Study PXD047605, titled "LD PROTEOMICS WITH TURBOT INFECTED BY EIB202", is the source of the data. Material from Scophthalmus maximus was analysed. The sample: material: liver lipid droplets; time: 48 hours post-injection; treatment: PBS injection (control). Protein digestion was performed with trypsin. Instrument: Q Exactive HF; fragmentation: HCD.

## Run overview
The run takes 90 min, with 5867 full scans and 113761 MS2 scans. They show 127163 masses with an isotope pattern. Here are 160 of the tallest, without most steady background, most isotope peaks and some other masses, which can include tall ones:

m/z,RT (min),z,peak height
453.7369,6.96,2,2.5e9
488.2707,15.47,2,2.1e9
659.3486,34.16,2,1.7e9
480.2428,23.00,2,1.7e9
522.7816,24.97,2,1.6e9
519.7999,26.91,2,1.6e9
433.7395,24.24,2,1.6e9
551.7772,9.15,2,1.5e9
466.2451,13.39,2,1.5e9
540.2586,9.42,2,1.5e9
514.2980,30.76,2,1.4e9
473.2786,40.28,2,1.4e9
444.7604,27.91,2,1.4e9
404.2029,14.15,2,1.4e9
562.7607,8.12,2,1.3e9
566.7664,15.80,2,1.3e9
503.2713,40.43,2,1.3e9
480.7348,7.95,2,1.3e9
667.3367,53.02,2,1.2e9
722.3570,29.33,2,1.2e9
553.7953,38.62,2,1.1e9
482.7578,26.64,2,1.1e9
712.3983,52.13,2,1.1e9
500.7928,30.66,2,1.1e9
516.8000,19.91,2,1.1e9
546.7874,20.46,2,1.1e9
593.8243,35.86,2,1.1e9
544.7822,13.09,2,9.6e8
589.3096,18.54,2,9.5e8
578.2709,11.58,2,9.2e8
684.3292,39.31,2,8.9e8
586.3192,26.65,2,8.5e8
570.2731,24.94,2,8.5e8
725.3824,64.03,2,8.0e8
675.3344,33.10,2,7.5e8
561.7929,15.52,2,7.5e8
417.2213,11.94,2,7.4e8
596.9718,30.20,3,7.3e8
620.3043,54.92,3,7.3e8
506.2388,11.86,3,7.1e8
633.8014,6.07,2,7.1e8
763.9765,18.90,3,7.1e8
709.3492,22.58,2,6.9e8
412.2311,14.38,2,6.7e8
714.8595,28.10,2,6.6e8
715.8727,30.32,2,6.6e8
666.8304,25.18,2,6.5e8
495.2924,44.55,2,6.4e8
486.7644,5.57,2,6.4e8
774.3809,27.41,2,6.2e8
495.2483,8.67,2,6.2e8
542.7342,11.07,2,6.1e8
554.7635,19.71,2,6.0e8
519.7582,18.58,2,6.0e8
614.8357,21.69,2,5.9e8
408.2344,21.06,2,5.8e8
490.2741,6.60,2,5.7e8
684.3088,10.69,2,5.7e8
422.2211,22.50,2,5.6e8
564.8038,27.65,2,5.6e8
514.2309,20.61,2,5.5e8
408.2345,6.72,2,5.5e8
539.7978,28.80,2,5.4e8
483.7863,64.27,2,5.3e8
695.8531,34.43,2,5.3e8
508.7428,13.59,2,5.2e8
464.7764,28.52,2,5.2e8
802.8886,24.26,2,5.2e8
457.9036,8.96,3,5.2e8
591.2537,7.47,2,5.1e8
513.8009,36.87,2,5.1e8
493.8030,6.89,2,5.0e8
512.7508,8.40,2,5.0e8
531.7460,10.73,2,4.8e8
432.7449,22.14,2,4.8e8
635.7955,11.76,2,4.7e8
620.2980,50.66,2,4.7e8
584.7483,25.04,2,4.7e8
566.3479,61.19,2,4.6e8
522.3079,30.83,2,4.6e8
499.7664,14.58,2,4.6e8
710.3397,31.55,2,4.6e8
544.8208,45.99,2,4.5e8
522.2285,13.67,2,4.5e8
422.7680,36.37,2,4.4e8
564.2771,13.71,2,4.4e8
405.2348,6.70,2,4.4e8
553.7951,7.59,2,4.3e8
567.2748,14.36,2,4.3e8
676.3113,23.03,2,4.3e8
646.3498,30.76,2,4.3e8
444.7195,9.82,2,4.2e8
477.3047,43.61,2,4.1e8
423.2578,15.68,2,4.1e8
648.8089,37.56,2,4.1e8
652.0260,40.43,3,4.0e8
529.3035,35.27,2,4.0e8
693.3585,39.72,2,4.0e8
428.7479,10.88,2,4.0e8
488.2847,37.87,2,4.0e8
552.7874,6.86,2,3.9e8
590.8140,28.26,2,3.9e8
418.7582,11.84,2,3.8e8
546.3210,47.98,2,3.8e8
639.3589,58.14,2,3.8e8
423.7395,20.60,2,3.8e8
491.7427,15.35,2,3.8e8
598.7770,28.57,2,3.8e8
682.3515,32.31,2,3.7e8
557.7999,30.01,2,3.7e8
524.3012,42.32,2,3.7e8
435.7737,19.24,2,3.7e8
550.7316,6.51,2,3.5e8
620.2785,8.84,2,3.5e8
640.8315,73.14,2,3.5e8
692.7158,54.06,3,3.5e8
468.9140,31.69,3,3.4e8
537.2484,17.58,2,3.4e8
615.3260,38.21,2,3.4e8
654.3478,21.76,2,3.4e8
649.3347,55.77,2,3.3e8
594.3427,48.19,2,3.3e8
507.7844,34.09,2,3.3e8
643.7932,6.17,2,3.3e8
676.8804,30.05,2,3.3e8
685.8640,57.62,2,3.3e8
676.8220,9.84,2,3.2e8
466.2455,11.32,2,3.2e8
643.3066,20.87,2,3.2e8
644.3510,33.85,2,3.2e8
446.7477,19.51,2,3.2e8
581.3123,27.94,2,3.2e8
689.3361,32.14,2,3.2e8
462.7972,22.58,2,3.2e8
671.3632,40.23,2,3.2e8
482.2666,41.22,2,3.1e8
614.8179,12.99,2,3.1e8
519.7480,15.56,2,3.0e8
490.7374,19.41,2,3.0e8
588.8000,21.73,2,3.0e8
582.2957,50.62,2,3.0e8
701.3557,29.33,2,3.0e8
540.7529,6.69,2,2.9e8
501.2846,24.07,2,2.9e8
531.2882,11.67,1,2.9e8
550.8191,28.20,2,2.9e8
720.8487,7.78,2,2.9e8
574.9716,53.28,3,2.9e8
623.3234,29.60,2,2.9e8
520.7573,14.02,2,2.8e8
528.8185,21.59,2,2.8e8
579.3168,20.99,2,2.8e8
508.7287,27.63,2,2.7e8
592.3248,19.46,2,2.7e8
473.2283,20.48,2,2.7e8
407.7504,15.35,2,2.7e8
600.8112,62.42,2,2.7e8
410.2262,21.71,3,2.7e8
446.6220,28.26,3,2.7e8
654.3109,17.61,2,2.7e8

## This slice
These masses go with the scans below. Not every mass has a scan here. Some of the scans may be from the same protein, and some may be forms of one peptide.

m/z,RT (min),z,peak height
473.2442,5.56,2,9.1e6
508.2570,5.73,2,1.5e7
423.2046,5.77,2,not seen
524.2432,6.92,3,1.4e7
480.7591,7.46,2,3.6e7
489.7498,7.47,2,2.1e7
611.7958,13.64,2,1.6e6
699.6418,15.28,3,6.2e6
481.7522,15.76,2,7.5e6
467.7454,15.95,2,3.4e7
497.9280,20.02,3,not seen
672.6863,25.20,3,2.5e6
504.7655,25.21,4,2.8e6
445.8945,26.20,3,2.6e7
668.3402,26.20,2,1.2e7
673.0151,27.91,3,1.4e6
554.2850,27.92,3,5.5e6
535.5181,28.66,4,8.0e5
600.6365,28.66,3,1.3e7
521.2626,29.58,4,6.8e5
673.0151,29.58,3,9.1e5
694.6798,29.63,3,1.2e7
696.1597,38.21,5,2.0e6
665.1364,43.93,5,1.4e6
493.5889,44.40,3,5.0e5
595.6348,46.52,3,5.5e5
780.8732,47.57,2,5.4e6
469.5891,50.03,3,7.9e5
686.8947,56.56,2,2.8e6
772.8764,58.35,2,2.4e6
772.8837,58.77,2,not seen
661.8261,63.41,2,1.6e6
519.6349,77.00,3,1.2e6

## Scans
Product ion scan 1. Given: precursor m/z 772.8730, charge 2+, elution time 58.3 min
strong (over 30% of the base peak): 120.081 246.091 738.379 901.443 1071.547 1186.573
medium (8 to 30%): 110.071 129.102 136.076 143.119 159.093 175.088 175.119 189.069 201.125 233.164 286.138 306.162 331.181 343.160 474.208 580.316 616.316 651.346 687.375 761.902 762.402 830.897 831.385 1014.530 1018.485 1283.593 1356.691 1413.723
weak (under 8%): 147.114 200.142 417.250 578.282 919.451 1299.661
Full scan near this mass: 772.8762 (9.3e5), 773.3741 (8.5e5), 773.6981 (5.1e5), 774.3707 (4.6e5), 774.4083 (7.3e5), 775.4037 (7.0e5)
Marked peaks: 175.12: y1; 417.25: y3; 580.32: y4; 651.35: y5; 738.38: y6; 901.44: y7; 1014.53: y8; 1071.55: y9; 1186.57: y10; 1299.66: y11; 1356.69: y12; 189.07: b2; 246.09: b3; 474.21: b5; 286.14: GLN(deam) internal; 343.16: GGLN(deam) internal; 136.08: Imm-Y
Plausible peptides:
* MGGLN(deam)GLYSAYLER [0.99]

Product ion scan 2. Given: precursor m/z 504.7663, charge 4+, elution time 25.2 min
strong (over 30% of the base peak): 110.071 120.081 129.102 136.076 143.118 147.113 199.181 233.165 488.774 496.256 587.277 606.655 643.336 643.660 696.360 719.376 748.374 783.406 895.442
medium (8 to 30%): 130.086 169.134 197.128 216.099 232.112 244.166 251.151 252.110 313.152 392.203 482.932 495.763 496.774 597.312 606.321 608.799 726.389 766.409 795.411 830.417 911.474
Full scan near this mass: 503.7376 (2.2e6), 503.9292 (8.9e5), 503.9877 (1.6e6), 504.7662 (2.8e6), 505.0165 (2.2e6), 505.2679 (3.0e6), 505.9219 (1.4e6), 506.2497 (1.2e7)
Marked peaks: 147.11: y1; 726.39: y6; 488.77: y8^2+; 606.32: y15^3+; 129.10: y1-18; 130.09: y1-17; 110.07: Imm-H; 120.08: Imm-F; 606.66: y15^3+ isotope
Plausible peptides:
* AQNHFDTIIHLHTNNIK [0.90]

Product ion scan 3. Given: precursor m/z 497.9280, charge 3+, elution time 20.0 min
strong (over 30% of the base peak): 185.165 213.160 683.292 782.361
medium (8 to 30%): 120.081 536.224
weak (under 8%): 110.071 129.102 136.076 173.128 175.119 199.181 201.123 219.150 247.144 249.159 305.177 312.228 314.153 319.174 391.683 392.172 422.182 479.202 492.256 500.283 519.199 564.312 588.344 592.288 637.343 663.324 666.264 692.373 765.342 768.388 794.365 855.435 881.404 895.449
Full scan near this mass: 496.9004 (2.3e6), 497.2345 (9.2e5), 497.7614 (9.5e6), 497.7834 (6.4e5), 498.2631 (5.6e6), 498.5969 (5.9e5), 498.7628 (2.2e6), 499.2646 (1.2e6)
Marked peaks: 175.12: y1; 564.31: y4; 692.37: y5; 855.44: y6; 500.28: b4; 637.34: b5; 319.17: b5^2+; 492.26: precursor-17^3+; 110.07: Imm-H; 120.08: Imm-F; 136.08: Imm-Y
Plausible peptides:
* RLETHYQEFLR [0.90]
Likely co-fragmented peptide: VIVFNSC(cam)R (2+), giving 213.16: b2; 312.23: b3; 422.18: y3; 536.22: y4; 683.29: y5; 782.36: y6; 895.45: y7

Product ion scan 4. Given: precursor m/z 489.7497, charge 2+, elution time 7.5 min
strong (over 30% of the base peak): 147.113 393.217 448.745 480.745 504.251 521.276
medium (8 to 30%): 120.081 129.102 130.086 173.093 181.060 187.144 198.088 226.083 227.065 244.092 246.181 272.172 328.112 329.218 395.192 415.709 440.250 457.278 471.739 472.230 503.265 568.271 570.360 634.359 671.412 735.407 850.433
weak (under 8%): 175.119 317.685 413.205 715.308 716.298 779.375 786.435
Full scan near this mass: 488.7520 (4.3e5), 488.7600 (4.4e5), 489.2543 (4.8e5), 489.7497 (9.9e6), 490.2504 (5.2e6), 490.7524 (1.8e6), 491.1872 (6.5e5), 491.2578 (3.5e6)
Marked peaks: 147.11: y1; 246.18: y2; 393.22: y3; 521.28: y4; 634.36: y5; 317.69: y5^2+; 735.41: y6; 850.43: y7; 244.09: b2; 129.10: y1-18; 130.09: y1-17; 329.22: y3-64; 457.28: y4-64; 503.27: y4-18; 504.25: y4-17; 570.36: y5-64; 671.41: y6-64; 786.44: y7-64; 226.08: b2-18; 227.07: b2-17; 328.11: b3-17; 568.27: b5-18; 715.31: b6-18; 716.30: b6-17; 480.75: precursor-18^2+
Plausible peptides:
* QDTLQM(ox)VK [0.99]

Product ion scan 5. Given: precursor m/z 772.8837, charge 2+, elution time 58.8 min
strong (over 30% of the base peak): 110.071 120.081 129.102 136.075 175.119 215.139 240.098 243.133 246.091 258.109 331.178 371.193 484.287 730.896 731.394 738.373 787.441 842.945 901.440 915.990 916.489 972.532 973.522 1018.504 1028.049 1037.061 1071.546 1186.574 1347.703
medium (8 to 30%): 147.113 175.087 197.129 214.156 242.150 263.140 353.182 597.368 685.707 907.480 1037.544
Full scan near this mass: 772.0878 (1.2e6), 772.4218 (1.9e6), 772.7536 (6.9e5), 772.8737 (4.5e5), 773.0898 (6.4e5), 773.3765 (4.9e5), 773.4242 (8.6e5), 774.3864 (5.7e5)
The same precursor as scan 1 and at about the same time. Shared peaks include that scan's b3, y1, y6, y7, y9 and y10.
Marked peaks: 175.12: y1; 738.37: y6; 901.44: y7; 1071.55: y9; 1186.57: y10; 246.09: b3; 136.08: Imm-Y
Plausible peptides:
* MGGLN(deam)GLYSAYLER [0.65]
* MGGLNGLYSAYLER as its M+1 isotope [0.20]

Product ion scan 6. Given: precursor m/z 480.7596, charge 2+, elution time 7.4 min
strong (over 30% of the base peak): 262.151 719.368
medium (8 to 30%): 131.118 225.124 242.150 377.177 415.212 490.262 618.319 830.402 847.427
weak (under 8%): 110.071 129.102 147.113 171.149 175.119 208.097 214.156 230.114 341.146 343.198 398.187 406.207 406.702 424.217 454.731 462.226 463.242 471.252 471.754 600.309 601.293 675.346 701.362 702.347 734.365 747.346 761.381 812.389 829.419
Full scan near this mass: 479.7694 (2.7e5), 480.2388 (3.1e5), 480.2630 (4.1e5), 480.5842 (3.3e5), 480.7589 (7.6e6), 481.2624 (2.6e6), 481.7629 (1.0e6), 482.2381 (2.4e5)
Marked peaks: 175.12: y1; 262.15: y2; 377.18: y3; 490.26: y4; 618.32: y5; 719.37: y6; 847.43: y7; 424.22: y7^2+; 242.15: b2; 343.20: b3; 471.25: b4; 600.31: y5-18; 601.29: y5-17; 701.36: y6-18; 702.35: y6-17; 829.42: y7-18; 830.40: y7-17; 415.21: y7-18^2+; 225.12: b2-17; 214.16: a2; 471.75: precursor-18^2+; 230.11: QT internal
Plausible peptides:
* IQTQIDSR [0.99]

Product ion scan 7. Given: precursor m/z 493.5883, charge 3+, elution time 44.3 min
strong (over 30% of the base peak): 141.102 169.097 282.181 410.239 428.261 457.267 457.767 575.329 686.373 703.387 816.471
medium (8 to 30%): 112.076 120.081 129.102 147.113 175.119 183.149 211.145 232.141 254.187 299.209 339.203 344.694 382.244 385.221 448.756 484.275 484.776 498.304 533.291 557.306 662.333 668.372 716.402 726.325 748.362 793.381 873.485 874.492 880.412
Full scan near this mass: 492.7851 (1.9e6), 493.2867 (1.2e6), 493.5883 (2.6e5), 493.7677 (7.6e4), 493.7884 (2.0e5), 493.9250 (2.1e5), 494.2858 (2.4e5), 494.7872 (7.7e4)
Marked peaks: 147.11: y1; 533.29: y5; 662.33: y6; 793.38: y7; 880.41: y8; 385.22: b3; 498.30: b4; 686.37: b6; 129.10: y1-18; 668.37: b6-18
Plausible peptides:
* RDLLTSMESDLAK [0.90]

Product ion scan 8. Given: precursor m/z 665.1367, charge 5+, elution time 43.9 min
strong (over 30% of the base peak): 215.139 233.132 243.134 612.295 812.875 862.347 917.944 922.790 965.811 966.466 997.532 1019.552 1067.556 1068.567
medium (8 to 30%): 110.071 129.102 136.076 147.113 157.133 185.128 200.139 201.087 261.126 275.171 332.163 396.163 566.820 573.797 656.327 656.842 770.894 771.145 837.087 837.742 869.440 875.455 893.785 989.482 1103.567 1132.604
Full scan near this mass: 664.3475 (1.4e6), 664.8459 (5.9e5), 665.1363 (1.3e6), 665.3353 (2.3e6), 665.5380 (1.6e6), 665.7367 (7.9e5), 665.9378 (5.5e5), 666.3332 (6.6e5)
Marked peaks: 147.11: y1; 275.17: y2; 812.88: y14^2+; 917.94: y16^2+; 612.30: y16^3+; 837.09: y22^3+; 893.79: y24^3+; 922.79: y25^3+; 965.81: y26^3+; 989.48: y27^3+; 243.13: b2; 129.10: y1-18; 215.14: a2; 157.13: LA-28 internal; 185.13: LA internal; 201.09: AE internal; 110.07: Imm-H
Plausible peptides:
* LELAESGLTSHLHVPLGEN(deam)SVHEC(cam)SVHIQK [0.70]
* other [0.30]

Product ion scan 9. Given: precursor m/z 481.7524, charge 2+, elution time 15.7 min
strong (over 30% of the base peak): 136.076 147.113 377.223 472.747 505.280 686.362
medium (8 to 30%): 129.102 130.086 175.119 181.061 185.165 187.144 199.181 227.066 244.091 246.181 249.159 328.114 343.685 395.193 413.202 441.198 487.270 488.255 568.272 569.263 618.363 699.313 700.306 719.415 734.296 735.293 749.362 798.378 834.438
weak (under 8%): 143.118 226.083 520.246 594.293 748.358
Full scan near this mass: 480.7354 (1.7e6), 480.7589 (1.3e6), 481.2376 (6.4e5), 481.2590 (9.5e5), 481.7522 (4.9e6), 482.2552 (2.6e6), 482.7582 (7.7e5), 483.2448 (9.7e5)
Against scan 4, the neutral mass is about 15.99 Da lighter. The peaks in common include that scan's b2, y1 and y2. Moved by the same mass: that scan's y3 to 377.22, y4 to 505.28, y5 to 618.36, y6 to 719.42, y7 to 834.44.
Marked peaks: 147.11: y1; 246.18: y2; 377.22: y3; 505.28: y4; 618.36: y5; 719.42: y6; 834.44: y7; 244.09: b2; 129.10: y1-18; 130.09: y1-17; 487.27: y4-18; 488.26: y4-17; 226.08: b2-18; 227.07: b2-17; 328.11: b3-17; 441.20: b4-17; 568.27: b5-18; 699.31: b6-18; 798.38: b7-18; 472.75: precursor-18^2+
Plausible peptides:
* QDTLQMVK [0.99]

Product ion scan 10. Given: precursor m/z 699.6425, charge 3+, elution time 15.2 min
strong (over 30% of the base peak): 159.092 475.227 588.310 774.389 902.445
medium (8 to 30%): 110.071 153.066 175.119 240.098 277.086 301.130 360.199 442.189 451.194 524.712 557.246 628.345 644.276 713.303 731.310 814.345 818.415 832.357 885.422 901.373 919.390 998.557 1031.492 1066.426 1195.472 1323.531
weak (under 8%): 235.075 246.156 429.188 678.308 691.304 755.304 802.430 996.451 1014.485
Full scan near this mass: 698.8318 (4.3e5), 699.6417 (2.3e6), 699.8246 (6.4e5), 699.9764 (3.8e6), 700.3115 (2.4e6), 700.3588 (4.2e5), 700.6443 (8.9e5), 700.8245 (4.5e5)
Marked peaks: 175.12: y1; 246.16: y2; 360.20: y3; 475.23: y4; 588.31: y5; 774.39: y6; 902.45: y7; 1031.49: y8; 301.13: b2; 429.19: b3; 557.25: b4; 644.28: b5; 731.31: b6; 832.36: b7; 919.39: b8; 1066.43: b9; 1195.47: b10; 1323.53: b11; 755.30: b12^2+; 885.42: y7-17; 713.30: b6-18; 814.35: b7-18; 901.37: b8-18; 451.19: b8-18^2+; 524.71: b9-18^2+; 678.31: precursor-64^3+; 235.08: SM(ox) internal; 277.09: M(ox)E internal; 110.07: Imm-H; 159.09: Imm-W
Plausible peptides:
* HYQQSSTSM(ox)EQWIDNAR [0.99]

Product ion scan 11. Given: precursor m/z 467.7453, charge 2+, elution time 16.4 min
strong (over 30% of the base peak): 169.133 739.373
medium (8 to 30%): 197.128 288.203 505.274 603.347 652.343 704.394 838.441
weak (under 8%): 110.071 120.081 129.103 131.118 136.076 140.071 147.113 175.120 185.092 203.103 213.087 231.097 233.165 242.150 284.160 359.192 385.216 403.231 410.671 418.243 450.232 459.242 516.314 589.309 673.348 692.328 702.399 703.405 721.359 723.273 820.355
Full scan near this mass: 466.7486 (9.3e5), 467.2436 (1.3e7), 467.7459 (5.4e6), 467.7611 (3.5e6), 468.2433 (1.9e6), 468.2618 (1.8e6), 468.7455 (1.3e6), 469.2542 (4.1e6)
Marked peaks: 175.12: y1; 288.20: y2; 403.23: y3; 516.31: y4; 603.35: y5; 704.39: y6; 231.10: b2; 385.22: y3-18; 213.09: b2-18; 203.10: a2
Plausible peptides:
* ETTSLDLR [0.99]

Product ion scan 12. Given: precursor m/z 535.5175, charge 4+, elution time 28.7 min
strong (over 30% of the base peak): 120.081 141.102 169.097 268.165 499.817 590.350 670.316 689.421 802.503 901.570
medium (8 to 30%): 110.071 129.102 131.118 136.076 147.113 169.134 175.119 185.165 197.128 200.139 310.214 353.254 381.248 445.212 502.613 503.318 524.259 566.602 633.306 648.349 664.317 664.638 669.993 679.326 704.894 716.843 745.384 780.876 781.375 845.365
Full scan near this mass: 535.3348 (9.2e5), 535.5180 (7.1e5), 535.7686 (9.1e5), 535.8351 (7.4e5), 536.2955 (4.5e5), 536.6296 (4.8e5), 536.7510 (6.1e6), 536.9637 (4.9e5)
Marked peaks: 175.12: y1; 445.21: y6^2+; 716.84: y11^2+; 780.88: y12^2+; 566.60: y13^3+; 633.31: y15^3+; 110.07: Imm-H; 136.08: Imm-Y; 781.38: y12^2+ isotope
Plausible peptides:
* LQTVHQDLDSIH(cam)DEYLR [0.30]
* LQTVHQDLDSIHDE(cam)YLR [0.05]
* other [0.65]

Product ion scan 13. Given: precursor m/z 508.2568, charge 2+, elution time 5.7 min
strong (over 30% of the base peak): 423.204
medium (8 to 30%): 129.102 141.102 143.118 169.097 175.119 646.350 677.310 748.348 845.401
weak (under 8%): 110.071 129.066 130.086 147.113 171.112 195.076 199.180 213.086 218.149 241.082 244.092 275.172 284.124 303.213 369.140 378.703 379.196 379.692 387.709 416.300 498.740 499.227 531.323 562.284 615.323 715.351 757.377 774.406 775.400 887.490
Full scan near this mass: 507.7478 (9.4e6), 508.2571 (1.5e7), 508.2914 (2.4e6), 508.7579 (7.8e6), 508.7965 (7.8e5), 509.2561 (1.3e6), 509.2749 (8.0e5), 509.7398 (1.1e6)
Marked peaks: 147.11: y1; 218.15: y2; 562.28: y5; 677.31: y6; 748.35: y7; 845.40: y8; 423.20: y8^2+; 171.11: b2; 129.10: y1-18; 130.09: y1-17; 143.12: a2; 141.10: PA-28 internal; 169.10: PA internal; 284.12: PAD internal
Plausible peptides:
* GIPADSEQAK [0.99]

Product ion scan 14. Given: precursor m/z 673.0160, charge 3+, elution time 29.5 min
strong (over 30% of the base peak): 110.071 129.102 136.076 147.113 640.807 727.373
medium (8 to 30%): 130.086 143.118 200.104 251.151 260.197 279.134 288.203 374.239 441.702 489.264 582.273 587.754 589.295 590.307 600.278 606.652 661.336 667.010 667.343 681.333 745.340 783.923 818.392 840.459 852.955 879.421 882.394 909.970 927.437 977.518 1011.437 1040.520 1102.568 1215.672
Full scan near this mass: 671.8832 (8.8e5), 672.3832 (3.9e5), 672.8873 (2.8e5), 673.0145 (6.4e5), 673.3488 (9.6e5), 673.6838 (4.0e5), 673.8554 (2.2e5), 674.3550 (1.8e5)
Compared with scan 2, this peptide measures about 0.99 Da heavier. Recurring here: that scan's y1. Moved by the same mass, divided by the ion's charge: that scan's y6 to 727.37, y15^3+ to 606.65.
Marked peaks: 147.11: y1; 260.20: y2; 374.24: y3; 489.26: y4; 590.31: y5; 727.37: y6; 840.46: y7; 977.52: y8; 783.92: y13^2+; 606.65: y15^3+; 200.10: b2; 927.44: b8; 1040.52: b9; 589.30: b10^2+; 879.42: b15^2+; 129.10: y1-18; 130.09: y1-17; 667.01: precursor-18^3+; 667.34: precursor-17^3+; 251.15: IH internal; 110.07: Imm-H
Plausible peptides:
* AQNHFDTIIHLHTN(deam)NIK [0.65]
* AQNHFDTIIHLHTNN(deam)IK [0.30]

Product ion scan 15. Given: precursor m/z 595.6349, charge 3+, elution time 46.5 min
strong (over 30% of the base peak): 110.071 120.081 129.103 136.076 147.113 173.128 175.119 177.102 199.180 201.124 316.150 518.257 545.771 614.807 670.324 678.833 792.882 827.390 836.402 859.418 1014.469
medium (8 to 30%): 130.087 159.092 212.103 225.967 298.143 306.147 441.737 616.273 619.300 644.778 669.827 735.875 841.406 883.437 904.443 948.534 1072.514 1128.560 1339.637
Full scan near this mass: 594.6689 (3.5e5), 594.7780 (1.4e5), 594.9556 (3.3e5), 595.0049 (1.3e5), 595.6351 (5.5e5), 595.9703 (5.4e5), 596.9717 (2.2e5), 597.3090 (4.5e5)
Marked peaks: 147.11: y1; 518.26: y4; 1014.47: y8; 614.81: y10^2+; 678.83: y11^2+; 792.88: y13^2+; 836.40: y14^2+; 201.12: b2; 316.15: b3; 129.10: y1-18; 130.09: y1-17; 1339.64: y11-17; 669.83: y11-18^2+; 670.32: y11-17^2+; 298.14: b3-18; 173.13: a2; 110.07: Imm-H
Plausible peptides:
* LSDIQTLMDHLN(deam)QQK [0.75]
* LSDIQTLMDHLNQQ(deam)K [0.15]
* LSDIQTLMDHLNQ(deam)QK [0.10]

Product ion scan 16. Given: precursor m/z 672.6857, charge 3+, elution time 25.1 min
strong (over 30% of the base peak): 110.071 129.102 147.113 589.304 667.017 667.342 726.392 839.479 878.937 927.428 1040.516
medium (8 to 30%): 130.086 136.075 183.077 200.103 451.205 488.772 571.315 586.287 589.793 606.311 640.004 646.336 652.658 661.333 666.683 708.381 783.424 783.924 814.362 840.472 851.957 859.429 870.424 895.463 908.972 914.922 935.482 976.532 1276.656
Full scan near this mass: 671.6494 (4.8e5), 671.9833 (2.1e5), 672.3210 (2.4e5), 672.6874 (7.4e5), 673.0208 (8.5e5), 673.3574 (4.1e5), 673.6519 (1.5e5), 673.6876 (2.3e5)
The same neutral mass as scan 2, in a different charge state and at about the same time. The peaks in common include that scan's y1, y6 and y8^2+.
Marked peaks: 147.11: y1; 726.39: y6; 839.48: y7; 976.53: y8; 488.77: y8^2+; 783.42: y13^2+; 851.96: y14^2+; 908.97: y15^2+; 200.10: b2; 451.21: b4; 814.36: b7; 927.43: b8; 1040.52: b9; 878.94: b15^2+; 935.48: b16^2+; 129.10: y1-18; 130.09: y1-17; 571.32: y5-18; 708.38: y6-18; 183.08: b2-17; 870.42: b15-17^2+; 666.68: precursor-18^3+; 667.02: precursor-17^3+; 110.07: Imm-H; 783.92: y13^2+ isotope
Plausible peptides:
* AQNHFDTIIHLHTNNIK [0.99]

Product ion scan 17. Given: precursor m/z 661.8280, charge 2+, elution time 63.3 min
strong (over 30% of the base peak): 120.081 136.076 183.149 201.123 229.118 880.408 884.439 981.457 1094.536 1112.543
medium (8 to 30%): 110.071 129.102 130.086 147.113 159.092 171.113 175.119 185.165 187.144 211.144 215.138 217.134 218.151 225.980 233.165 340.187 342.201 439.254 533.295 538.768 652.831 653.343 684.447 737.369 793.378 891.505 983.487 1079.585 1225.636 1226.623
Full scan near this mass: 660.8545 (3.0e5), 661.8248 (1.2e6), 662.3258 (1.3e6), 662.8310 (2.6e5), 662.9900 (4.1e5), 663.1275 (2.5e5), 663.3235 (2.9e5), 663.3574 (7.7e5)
Relative to scan 7, this peptide measures about 156.10 Da lighter. Recurring here: that scan's y1, y5, y7 and y8. Shifted by that mass: that scan's b3 to 229.12 (b2 here), b4 to 342.20 (b3 here).
Marked peaks: 147.11: y1; 218.15: y2; 533.30: y5; 793.38: y7; 880.41: y8; 981.46: y9; 1094.54: y10; 229.12: b2; 342.20: b3; 129.10: y1-18; 130.09: y1-17; 538.77: y10-18^2+; 201.12: a2; 652.83: precursor-18^2+; 187.14: LT-28 internal; 215.14: LT internal
Plausible peptides:
* DLLTSMESDLAK [0.99]

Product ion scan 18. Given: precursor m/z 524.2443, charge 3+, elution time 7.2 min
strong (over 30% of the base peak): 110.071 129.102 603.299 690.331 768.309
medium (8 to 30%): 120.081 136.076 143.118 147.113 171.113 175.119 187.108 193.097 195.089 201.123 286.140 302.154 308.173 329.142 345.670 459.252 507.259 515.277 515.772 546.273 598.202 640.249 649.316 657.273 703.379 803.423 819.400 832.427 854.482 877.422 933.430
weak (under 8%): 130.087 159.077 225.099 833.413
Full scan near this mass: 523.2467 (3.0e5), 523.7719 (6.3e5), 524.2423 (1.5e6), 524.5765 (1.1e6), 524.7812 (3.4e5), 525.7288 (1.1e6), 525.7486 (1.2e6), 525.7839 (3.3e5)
Marked peaks: 175.12: y1; 546.27: y4; 603.30: y5; 302.15: y5^2+; 690.33: y6; 345.67: y6^2+; 803.42: y7; 171.11: b2; 308.17: b3; 640.25: b6; 768.31: b7; 143.12: a2; 201.12: IS internal; 110.07: Imm-H; 120.08: Imm-F
Plausible peptides:
* AVHC(cam)N(deam)GQISGSFHR [0.95]

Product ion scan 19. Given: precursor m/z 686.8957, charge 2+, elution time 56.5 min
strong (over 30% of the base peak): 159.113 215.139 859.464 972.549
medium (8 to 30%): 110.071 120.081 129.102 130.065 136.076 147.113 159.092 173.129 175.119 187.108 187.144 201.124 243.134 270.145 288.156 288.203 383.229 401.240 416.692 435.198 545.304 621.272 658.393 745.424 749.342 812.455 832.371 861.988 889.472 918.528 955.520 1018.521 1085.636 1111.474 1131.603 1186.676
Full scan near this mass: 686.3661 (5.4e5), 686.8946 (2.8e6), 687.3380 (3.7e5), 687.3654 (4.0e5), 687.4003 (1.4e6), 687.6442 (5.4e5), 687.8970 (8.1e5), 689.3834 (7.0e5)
Marked peaks: 175.12: y1; 288.20: y2; 545.30: y4; 658.39: y5; 745.42: y6; 859.46: y7; 972.55: y8; 1085.64: y9; 1186.68: y10; 187.11: b2; 288.16: b3; 401.24: b4; 955.52: y8-17; 270.15: b3-18; 383.23: b4-18; 159.11: a2; 173.13: VT-28 internal; 187.14: TL-28 internal; 201.12: VT internal; 215.14: TL internal; 243.13: EI internal
Plausible peptides:
* SVTLLNSLQEIR [0.99]

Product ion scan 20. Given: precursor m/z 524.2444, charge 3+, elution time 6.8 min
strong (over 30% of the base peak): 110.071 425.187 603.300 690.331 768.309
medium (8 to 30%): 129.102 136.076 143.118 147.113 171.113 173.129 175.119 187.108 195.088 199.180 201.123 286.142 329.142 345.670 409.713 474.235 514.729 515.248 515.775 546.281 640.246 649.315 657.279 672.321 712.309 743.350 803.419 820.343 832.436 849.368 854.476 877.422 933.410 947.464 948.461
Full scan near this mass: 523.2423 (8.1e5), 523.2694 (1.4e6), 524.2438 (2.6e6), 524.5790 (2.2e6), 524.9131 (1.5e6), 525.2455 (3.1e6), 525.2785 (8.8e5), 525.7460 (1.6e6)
Same precursor as scan 18 and at about the same time. Shared peaks include scan 18's b6, b7, y1, y4, y5, y6, y6^2+ and y7.
Marked peaks: 175.12: y1; 546.28: y4; 603.30: y5; 690.33: y6; 345.67: y6^2+; 803.42: y7; 171.11: b2; 640.25: b6; 768.31: b7; 672.32: y6-18; 143.12: a2; 173.13: IS-28 internal; 201.12: IS internal; 110.07: Imm-H
Plausible peptides:
* AVHC(cam)N(deam)GQISGSFHR [0.90]

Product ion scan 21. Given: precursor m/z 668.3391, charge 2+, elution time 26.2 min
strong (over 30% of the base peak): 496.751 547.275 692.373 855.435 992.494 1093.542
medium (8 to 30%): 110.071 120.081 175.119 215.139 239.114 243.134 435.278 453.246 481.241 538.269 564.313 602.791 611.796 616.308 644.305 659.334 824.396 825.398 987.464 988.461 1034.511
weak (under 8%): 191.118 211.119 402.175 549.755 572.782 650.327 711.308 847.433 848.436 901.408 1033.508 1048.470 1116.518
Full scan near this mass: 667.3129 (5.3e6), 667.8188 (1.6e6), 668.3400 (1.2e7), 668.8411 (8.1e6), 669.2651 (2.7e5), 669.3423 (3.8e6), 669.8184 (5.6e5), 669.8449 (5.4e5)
Compared with scan 3, the neutral mass is about 156.10 Da lighter. The peaks in common include scan 3's y1, y4, y5 and y6. Shifted by that mass: that scan's b5 to 481.24 (b4 here).
Marked peaks: 175.12: y1; 564.31: y4; 692.37: y5; 855.44: y6; 992.49: y7; 496.75: y7^2+; 1093.54: y8; 547.28: y8^2+; 611.80: y9^2+; 243.13: b2; 481.24: b4; 644.31: b5; 901.41: b7; 1048.47: b8; 538.27: y8-18^2+; 602.79: y9-18^2+; 215.14: a2; 453.25: a4; 616.31: a5; 659.33: precursor-18^2+; 211.12: TH-28 internal; 239.11: TH internal; 402.18: THY internal; 110.07: Imm-H; 120.08: Imm-F
Plausible peptides:
* LETHYQEFLR [0.99]

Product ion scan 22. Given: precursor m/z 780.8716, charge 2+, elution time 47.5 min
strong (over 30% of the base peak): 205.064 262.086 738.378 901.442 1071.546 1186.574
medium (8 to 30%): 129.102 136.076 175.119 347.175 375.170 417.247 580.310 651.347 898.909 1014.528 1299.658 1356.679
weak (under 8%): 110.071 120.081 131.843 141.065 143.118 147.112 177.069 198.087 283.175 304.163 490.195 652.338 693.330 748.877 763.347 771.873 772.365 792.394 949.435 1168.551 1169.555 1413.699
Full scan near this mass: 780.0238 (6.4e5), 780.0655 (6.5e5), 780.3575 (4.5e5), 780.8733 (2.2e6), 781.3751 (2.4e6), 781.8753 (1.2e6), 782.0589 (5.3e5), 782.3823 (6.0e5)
Compared with scan 1, the neutral mass is about 16.00 Da heavier. Recurring here: scan 1's y5, y6, y7, y8, y9, y10, y11 and y12. Moved by the same mass: that scan's b2 to 205.06, b3 to 262.09, b5 to 490.20.
Marked peaks: 175.12: y1; 304.16: y2; 417.25: y3; 580.31: y4; 651.35: y5; 738.38: y6; 901.44: y7; 1014.53: y8; 1071.55: y9; 1186.57: y10; 1299.66: y11; 1356.68: y12; 1413.70: y13; 205.06: b2; 262.09: b3; 375.17: b4; 490.20: b5; 1169.56: y10-17; 141.07: b2-64; 198.09: b3-64; 177.07: a2; 347.18: a4; 748.88: precursor-64^2+; 771.87: precursor-18^2+; 772.37: precursor-17^2+; 136.08: Imm-Y
Plausible peptides:
* M(ox)GGLN(deam)GLYSAYLER [0.99]

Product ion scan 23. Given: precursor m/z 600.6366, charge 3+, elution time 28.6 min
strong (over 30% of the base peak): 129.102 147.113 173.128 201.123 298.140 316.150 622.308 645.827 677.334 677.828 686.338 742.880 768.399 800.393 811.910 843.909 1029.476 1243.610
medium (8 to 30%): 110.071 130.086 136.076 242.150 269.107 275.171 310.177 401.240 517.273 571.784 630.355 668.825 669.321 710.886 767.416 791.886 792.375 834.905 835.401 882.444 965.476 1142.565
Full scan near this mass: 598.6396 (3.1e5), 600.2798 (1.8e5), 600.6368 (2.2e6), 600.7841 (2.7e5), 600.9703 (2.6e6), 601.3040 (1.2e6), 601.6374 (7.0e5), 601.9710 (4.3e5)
Marked peaks: 147.11: y1; 275.17: y2; 517.27: y4; 630.36: y5; 767.42: y6; 882.44: y7; 1029.48: y8; 1142.57: y9; 571.78: y9^2+; 1243.61: y10; 622.31: y10^2+; 686.34: y11^2+; 742.88: y12^2+; 800.39: y13^2+; 843.91: y14^2+; 201.12: b2; 316.15: b3; 129.10: y1-18; 130.09: y1-17; 965.48: y8-64; 677.33: y11-18^2+; 677.83: y11-17^2+; 710.89: y12-64^2+; 768.40: y13-64^2+; 791.89: y13-17^2+; 811.91: y14-64^2+; 834.91: y14-18^2+; 835.40: y14-17^2+; 298.14: b3-18; 173.13: a2; 242.15: IQ internal; 110.07: Imm-H
Plausible peptides:
* LSDIQTLM(ox)DHLNQQK [0.99]

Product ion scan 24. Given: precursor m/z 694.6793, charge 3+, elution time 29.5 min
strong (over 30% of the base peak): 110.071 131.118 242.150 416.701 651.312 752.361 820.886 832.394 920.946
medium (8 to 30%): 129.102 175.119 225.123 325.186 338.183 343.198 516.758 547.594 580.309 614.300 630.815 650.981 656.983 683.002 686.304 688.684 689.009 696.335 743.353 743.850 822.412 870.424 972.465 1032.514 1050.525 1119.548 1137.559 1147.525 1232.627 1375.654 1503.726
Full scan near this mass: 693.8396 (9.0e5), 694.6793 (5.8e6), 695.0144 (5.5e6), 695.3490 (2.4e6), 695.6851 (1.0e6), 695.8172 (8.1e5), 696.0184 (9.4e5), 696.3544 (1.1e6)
Marked peaks: 175.12: y1; 580.31: y4; 832.39: y6; 416.70: y6^2+; 1032.51: y8; 516.76: y8^2+; 1147.53: y9; 630.82: y10^2+; 1375.65: y11; 1503.73: y12; 752.36: y12^2+; 820.89: y13^2+; 870.42: y14^2+; 920.95: y15^2+; 614.30: y15^3+; 656.98: y16^3+; 242.15: b2; 343.20: b3; 822.41: b7; 1050.53: b9; 1137.56: b10; 743.85: y12-17^2+; 225.12: b2-17; 325.19: b3-18; 1119.55: b10-18; 1232.63: b11-18; 743.35: b13-17^2+; 688.68: precursor-18^3+; 689.01: precursor-17^3+; 338.18: TVH internal; 110.07: Imm-H
Plausible peptides:
* LQTVHQDLDSIHDEYLR [0.99]

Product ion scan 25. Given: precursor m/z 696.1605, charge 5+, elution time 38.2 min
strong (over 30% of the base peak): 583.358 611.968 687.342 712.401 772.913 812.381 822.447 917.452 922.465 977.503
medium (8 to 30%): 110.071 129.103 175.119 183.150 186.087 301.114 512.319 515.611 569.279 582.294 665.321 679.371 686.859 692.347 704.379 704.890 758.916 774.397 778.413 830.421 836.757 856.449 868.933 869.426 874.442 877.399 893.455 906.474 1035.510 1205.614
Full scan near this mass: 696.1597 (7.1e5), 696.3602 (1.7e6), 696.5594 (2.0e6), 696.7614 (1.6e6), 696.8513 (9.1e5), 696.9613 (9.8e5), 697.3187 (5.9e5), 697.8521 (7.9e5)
Marked peaks: 569.28: y9^2+; 812.38: y14^2+; 868.93: y15^2+; 917.45: y16^2+; 611.97: y16^3+; 1035.51: y18^2+; 836.76: y22^3+; 874.44: y23^3+; 893.46: y24^3+; 922.47: y25^3+; 512.32: b4; 583.36: b5; 712.40: b6; 856.45: b8; 704.38: b13^2+; 772.91: b14^2+; 515.61: b14^3+; 822.45: b15^2+; 129.10: y1-18; 110.07: Imm-H
Plausible peptides:
* RLELAESGLTSHLHVPLGENSVHEC(cam)SVHIQK [0.90]
Likely co-fragmented peptide: GQDLAQLM(ox)TEIR (2+), giving 175.12: y1; 186.09: b2; 301.11: b3; 778.41: y6; 906.47: y7; 977.50: y8; 1205.61: y10

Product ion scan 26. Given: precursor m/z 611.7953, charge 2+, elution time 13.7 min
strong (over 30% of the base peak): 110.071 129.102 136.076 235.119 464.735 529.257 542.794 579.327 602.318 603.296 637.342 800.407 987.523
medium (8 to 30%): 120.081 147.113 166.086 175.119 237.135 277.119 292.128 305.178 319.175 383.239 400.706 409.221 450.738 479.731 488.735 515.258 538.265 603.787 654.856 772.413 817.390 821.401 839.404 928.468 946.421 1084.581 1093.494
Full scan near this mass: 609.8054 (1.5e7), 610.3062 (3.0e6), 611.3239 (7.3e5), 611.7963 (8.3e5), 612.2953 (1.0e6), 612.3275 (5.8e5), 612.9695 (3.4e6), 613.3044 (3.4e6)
Marked peaks: 166.09: y1; 637.34: b5; 319.18: b5^2+; 800.41: b6; 400.71: b6^2+; 928.47: b7; 464.74: b7^2+; 529.26: b8^2+; 277.12: y2-18; 772.41: a6; 292.13: YQ internal; 110.07: Imm-H; 120.08: Imm-F; 136.08: Imm-Y
Plausible peptides:
* RLETHYQEF [0.95]

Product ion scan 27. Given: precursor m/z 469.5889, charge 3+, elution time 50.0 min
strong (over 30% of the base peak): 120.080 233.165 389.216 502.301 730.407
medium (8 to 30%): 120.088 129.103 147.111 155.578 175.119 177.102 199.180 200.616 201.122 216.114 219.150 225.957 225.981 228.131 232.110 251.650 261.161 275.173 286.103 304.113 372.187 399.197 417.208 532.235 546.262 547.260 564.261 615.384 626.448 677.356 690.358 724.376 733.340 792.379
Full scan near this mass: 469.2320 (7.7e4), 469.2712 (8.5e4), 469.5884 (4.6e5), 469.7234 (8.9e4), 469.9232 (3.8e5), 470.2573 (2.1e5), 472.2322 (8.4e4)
Marked peaks: 147.11: y1; 275.17: y2; 389.22: y3; 502.30: y4; 251.65: y4^2+; 615.38: y5; 730.41: y6; 261.16: b2; 564.26: b5; 677.36: b6; 792.38: b7; 129.10: y1-18; 372.19: y3-17; 417.21: b4-18; 546.26: b5-18; 233.17: a2; 201.12: LS internal; 286.10: SSE-18 internal; 304.11: SSE internal; 120.08: Imm-F
Plausible peptides:
* FLSSELDIINQK [0.99]

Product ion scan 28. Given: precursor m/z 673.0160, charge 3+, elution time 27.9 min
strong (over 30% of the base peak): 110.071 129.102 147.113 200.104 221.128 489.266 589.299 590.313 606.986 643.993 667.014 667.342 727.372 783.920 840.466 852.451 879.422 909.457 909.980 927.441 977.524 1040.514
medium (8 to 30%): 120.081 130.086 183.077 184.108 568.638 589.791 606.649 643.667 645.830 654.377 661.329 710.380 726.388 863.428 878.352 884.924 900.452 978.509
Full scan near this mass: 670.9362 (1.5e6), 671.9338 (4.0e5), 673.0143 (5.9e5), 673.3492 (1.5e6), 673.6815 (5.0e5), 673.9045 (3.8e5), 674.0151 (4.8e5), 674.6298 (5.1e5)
Against scan 2, the neutral mass is about 0.99 Da heavier. Shared peaks include that scan's y1. Moved by the same mass, divided by the ion's charge: scan 2's y6 to 727.37, y15^3+ to 606.65.
Marked peaks: 147.11: y1; 489.27: y4; 590.31: y5; 727.37: y6; 840.47: y7; 977.52: y8; 710.38: y12^2+; 783.92: y13^2+; 852.45: y14^2+; 568.64: y14^3+; 909.46: y15^2+; 606.65: y15^3+; 200.10: b2; 927.44: b8; 1040.51: b9; 589.30: b10^2+; 645.83: b11^2+; 879.42: b15^2+; 129.10: y1-18; 130.09: y1-17; 900.45: y15-18^2+; 183.08: b2-17; 667.01: precursor-18^3+; 667.34: precursor-17^3+; 110.07: Imm-H; 120.08: Imm-F; 606.99: y15^3+ isotope
Plausible peptides:
* AQNHFDTIIHLHTNN(deam)IK [0.70]
* AQNHFDTIIHLHTN(deam)NIK [0.25]

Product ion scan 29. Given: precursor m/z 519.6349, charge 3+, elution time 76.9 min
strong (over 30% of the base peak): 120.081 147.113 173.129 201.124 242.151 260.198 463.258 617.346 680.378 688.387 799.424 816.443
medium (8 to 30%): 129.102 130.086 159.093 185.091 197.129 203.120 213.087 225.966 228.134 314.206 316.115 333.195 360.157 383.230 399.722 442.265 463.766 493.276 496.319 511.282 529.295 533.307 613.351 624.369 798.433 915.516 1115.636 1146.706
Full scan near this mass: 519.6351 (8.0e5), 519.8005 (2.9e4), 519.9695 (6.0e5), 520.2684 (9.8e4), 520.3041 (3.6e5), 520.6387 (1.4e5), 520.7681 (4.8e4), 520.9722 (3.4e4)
Marked peaks: 147.11: y1; 260.20: y2; 617.35: y5; 688.39: y6; 816.44: y7; 915.52: y8; 1115.64: y10; 201.12: b2; 314.21: b3; 442.27: b4; 529.30: b5; 129.10: y1-18; 130.09: y1-17; 798.43: y7-18; 799.42: y7-17; 399.72: y7-18^2+; 613.35: y11-18^2+; 511.28: b5-18; 624.37: b6-18; 173.13: a2; 228.13: VQ internal; 242.15: LQ internal; 316.12: AED internal
Plausible peptides:
* SLLQSLVQAEDIIK [0.99]

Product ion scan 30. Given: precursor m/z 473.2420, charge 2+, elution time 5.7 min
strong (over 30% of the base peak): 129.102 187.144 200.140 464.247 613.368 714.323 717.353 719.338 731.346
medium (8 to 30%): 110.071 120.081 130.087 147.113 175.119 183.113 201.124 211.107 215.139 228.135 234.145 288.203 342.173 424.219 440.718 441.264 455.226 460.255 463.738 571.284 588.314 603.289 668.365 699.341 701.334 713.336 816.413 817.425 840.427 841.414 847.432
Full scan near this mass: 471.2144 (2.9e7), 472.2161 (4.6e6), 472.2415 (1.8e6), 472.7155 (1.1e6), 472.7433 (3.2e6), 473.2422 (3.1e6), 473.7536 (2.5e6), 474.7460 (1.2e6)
Marked peaks: 147.11: y1; 603.29: y5; 731.35: y6; 215.14: b2; 129.10: y1-18; 130.09: y1-17; 713.34: y6-18; 714.32: y6-17; 187.14: a2; 464.25: precursor-18^2+; 110.07: Imm-H; 120.08: Imm-F
Plausible peptides:
* TIQGHFDK [0.90]

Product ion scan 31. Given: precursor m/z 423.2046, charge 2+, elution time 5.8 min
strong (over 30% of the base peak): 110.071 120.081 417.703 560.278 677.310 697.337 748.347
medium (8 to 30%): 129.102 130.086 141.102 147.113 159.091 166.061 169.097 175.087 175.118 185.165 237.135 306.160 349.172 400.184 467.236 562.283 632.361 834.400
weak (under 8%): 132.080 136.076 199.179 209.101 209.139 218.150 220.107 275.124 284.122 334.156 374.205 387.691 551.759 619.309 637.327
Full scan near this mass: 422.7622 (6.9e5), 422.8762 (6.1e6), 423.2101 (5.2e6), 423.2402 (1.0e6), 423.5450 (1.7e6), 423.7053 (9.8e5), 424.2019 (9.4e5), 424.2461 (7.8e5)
Compared with scan 13, the neutral mass is about 170.10 Da lighter. The peaks in common include scan 13's y1, y2, y5, y6 and y7.
Marked peaks: 147.11: y1; 218.15: y2; 562.28: y5; 677.31: y6; 748.35: y7; 169.10: b2; 284.12: b3; 129.10: y1-18; 130.09: y1-17; 141.10: a2
Plausible peptides:
* PADSEQAK [0.99]

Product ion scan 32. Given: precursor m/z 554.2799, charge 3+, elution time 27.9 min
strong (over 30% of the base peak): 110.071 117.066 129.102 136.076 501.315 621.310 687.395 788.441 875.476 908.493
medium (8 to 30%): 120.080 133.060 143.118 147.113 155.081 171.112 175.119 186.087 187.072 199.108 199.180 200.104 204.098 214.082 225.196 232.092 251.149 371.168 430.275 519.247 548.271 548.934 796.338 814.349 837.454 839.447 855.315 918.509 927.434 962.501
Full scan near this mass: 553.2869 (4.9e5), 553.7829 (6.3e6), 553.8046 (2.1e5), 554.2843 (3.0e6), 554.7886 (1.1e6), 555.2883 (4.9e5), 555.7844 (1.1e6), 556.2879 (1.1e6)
Relative to scan 16, the neutral mass is about 355.22 Da lighter. Shared peaks include that scan's b2, b7 and b8. Moved by the same mass: scan 16's y6 to 371.17 (y3 here), y8 to 621.31 (y5 here).
Marked peaks: 133.06: y1; 371.17: y3; 186.09: y3^2+; 621.31: y5; 200.10: b2; 814.35: b7; 927.43: b8; 796.34: b7-18; 548.27: precursor-18^3+; 110.07: Imm-H; 120.08: Imm-F
Plausible peptides:
* AQNHFDTIIHLHTN [0.75]
* other [0.25]

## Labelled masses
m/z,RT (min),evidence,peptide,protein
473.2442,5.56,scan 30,TIQGHFDK,Putative desmoplakin (A0A2U9BJ22)
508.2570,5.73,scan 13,GIPADSEQAK,Putative desmoplakin (A0A2U9BJ22)
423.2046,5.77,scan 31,PADSEQAK,Putative desmoplakin (A0A2U9BJ22)
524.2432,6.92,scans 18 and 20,AVHC(cam)N(deam)GQISGSFHR,Putative desmoplakin (A0A2U9BJ22)
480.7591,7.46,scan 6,IQTQIDSR,Putative desmoplakin (A0A2U9BJ22)
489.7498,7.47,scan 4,QDTLQM(ox)VK,Putative desmoplakin (A0A2U9BJ22)
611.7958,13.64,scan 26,RLETHYQEF,Putative desmoplakin (A0A2U9BJ22)
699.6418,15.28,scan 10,HYQQSSTSM(ox)EQWIDNAR,Putative desmoplakin (A0A2U9BJ22)
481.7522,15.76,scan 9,QDTLQMVK,Putative desmoplakin (A0A2U9BJ22)
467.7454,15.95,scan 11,ETTSLDLR,Putative desmoplakin (A0A2U9BJ22)
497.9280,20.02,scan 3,RLETHYQEFLR,Putative desmoplakin (A0A2U9BJ22)
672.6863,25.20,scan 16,AQNHFDTIIHLHTNNIK,Putative desmoplakin (A0A2U9BJ22)
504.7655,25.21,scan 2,AQNHFDTIIHLHTNNIK,Putative desmoplakin (A0A2U9BJ22)
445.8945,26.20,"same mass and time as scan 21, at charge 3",LETHYQEFLR,Putative desmoplakin (A0A2U9BJ22)
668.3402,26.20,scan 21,LETHYQEFLR,Putative desmoplakin (A0A2U9BJ22)
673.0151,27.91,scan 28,AQNHFDTIIHLHTNN(deam)IK (site uncertain),Putative desmoplakin (A0A2U9BJ22)
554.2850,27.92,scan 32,AQNHFDTIIHLHTN (uncertain),"Putative desmoplakin (A0A2U9BJ22), if the peptide is right"
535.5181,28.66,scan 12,LQTVHQDLDSIH(cam)DEYLR (only a guess),"Putative desmoplakin (A0A2U9BJ22), if the peptide is right"
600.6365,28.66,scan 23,LSDIQTLM(ox)DHLNQQK,Putative desmoplakin (A0A2U9BJ22)
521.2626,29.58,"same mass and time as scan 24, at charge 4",LQTVHQDLDSIHDEYLR,Putative desmoplakin (A0A2U9BJ22)
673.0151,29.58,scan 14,AQNHFDTIIHLHTN(deam)NIK (site uncertain),Putative desmoplakin (A0A2U9BJ22)
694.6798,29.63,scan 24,LQTVHQDLDSIHDEYLR,Putative desmoplakin (A0A2U9BJ22)
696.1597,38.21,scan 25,RLELAESGLTSHLHVPLGENSVHEC(cam)SVHIQK,Putative desmoplakin (A0A2U9BJ22)
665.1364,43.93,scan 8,LELAESGLTSHLHVPLGEN(deam)SVHEC(cam)SVHIQK (uncertain),"Putative desmoplakin (A0A2U9BJ22), if the peptide is right"
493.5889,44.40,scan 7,RDLLTSMESDLAK,Putative desmoplakin (A0A2U9BJ22)
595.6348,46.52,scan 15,LSDIQTLMDHLN(deam)QQK (site uncertain),Putative desmoplakin (A0A2U9BJ22)
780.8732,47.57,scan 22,M(ox)GGLN(deam)GLYSAYLER,Putative desmoplakin (A0A2U9BJ22)
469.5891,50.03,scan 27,FLSSELDIINQK,Putative desmoplakin (A0A2U9BJ22)
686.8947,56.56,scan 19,SVTLLNSLQEIR,Putative desmoplakin (A0A2U9BJ22)
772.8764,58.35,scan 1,MGGLN(deam)GLYSAYLER,Putative desmoplakin (A0A2U9BJ22)
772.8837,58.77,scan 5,MGGLN(deam)GLYSAYLER (uncertain),Putative desmoplakin (A0A2U9BJ22)
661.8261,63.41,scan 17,DLLTSMESDLAK,Putative desmoplakin (A0A2U9BJ22)
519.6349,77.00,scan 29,SLLQSLVQAEDIIK,Putative desmoplakin (A0A2U9BJ22)

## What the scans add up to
- Scans 1, 2, 3, 4, 5, 6, 7, 9, 10, 11, 13, 14, 15, 16, 17, 18, 19, 20, 21, 22, 23, 24, 25, 26, 27, 28, 29, 30 and 31: 21 peptides of Putative desmoplakin (SMAX5B_006357, A0A2U9BJ22). These scans cover residues 573-583, 598-622, 648-659, 661-708, 719-754, 760-773, 783-790, 810-836, 858-865, 878-894 and 897-919 of its 2662 residues. Scans 8, 12 and 32 may belong here too.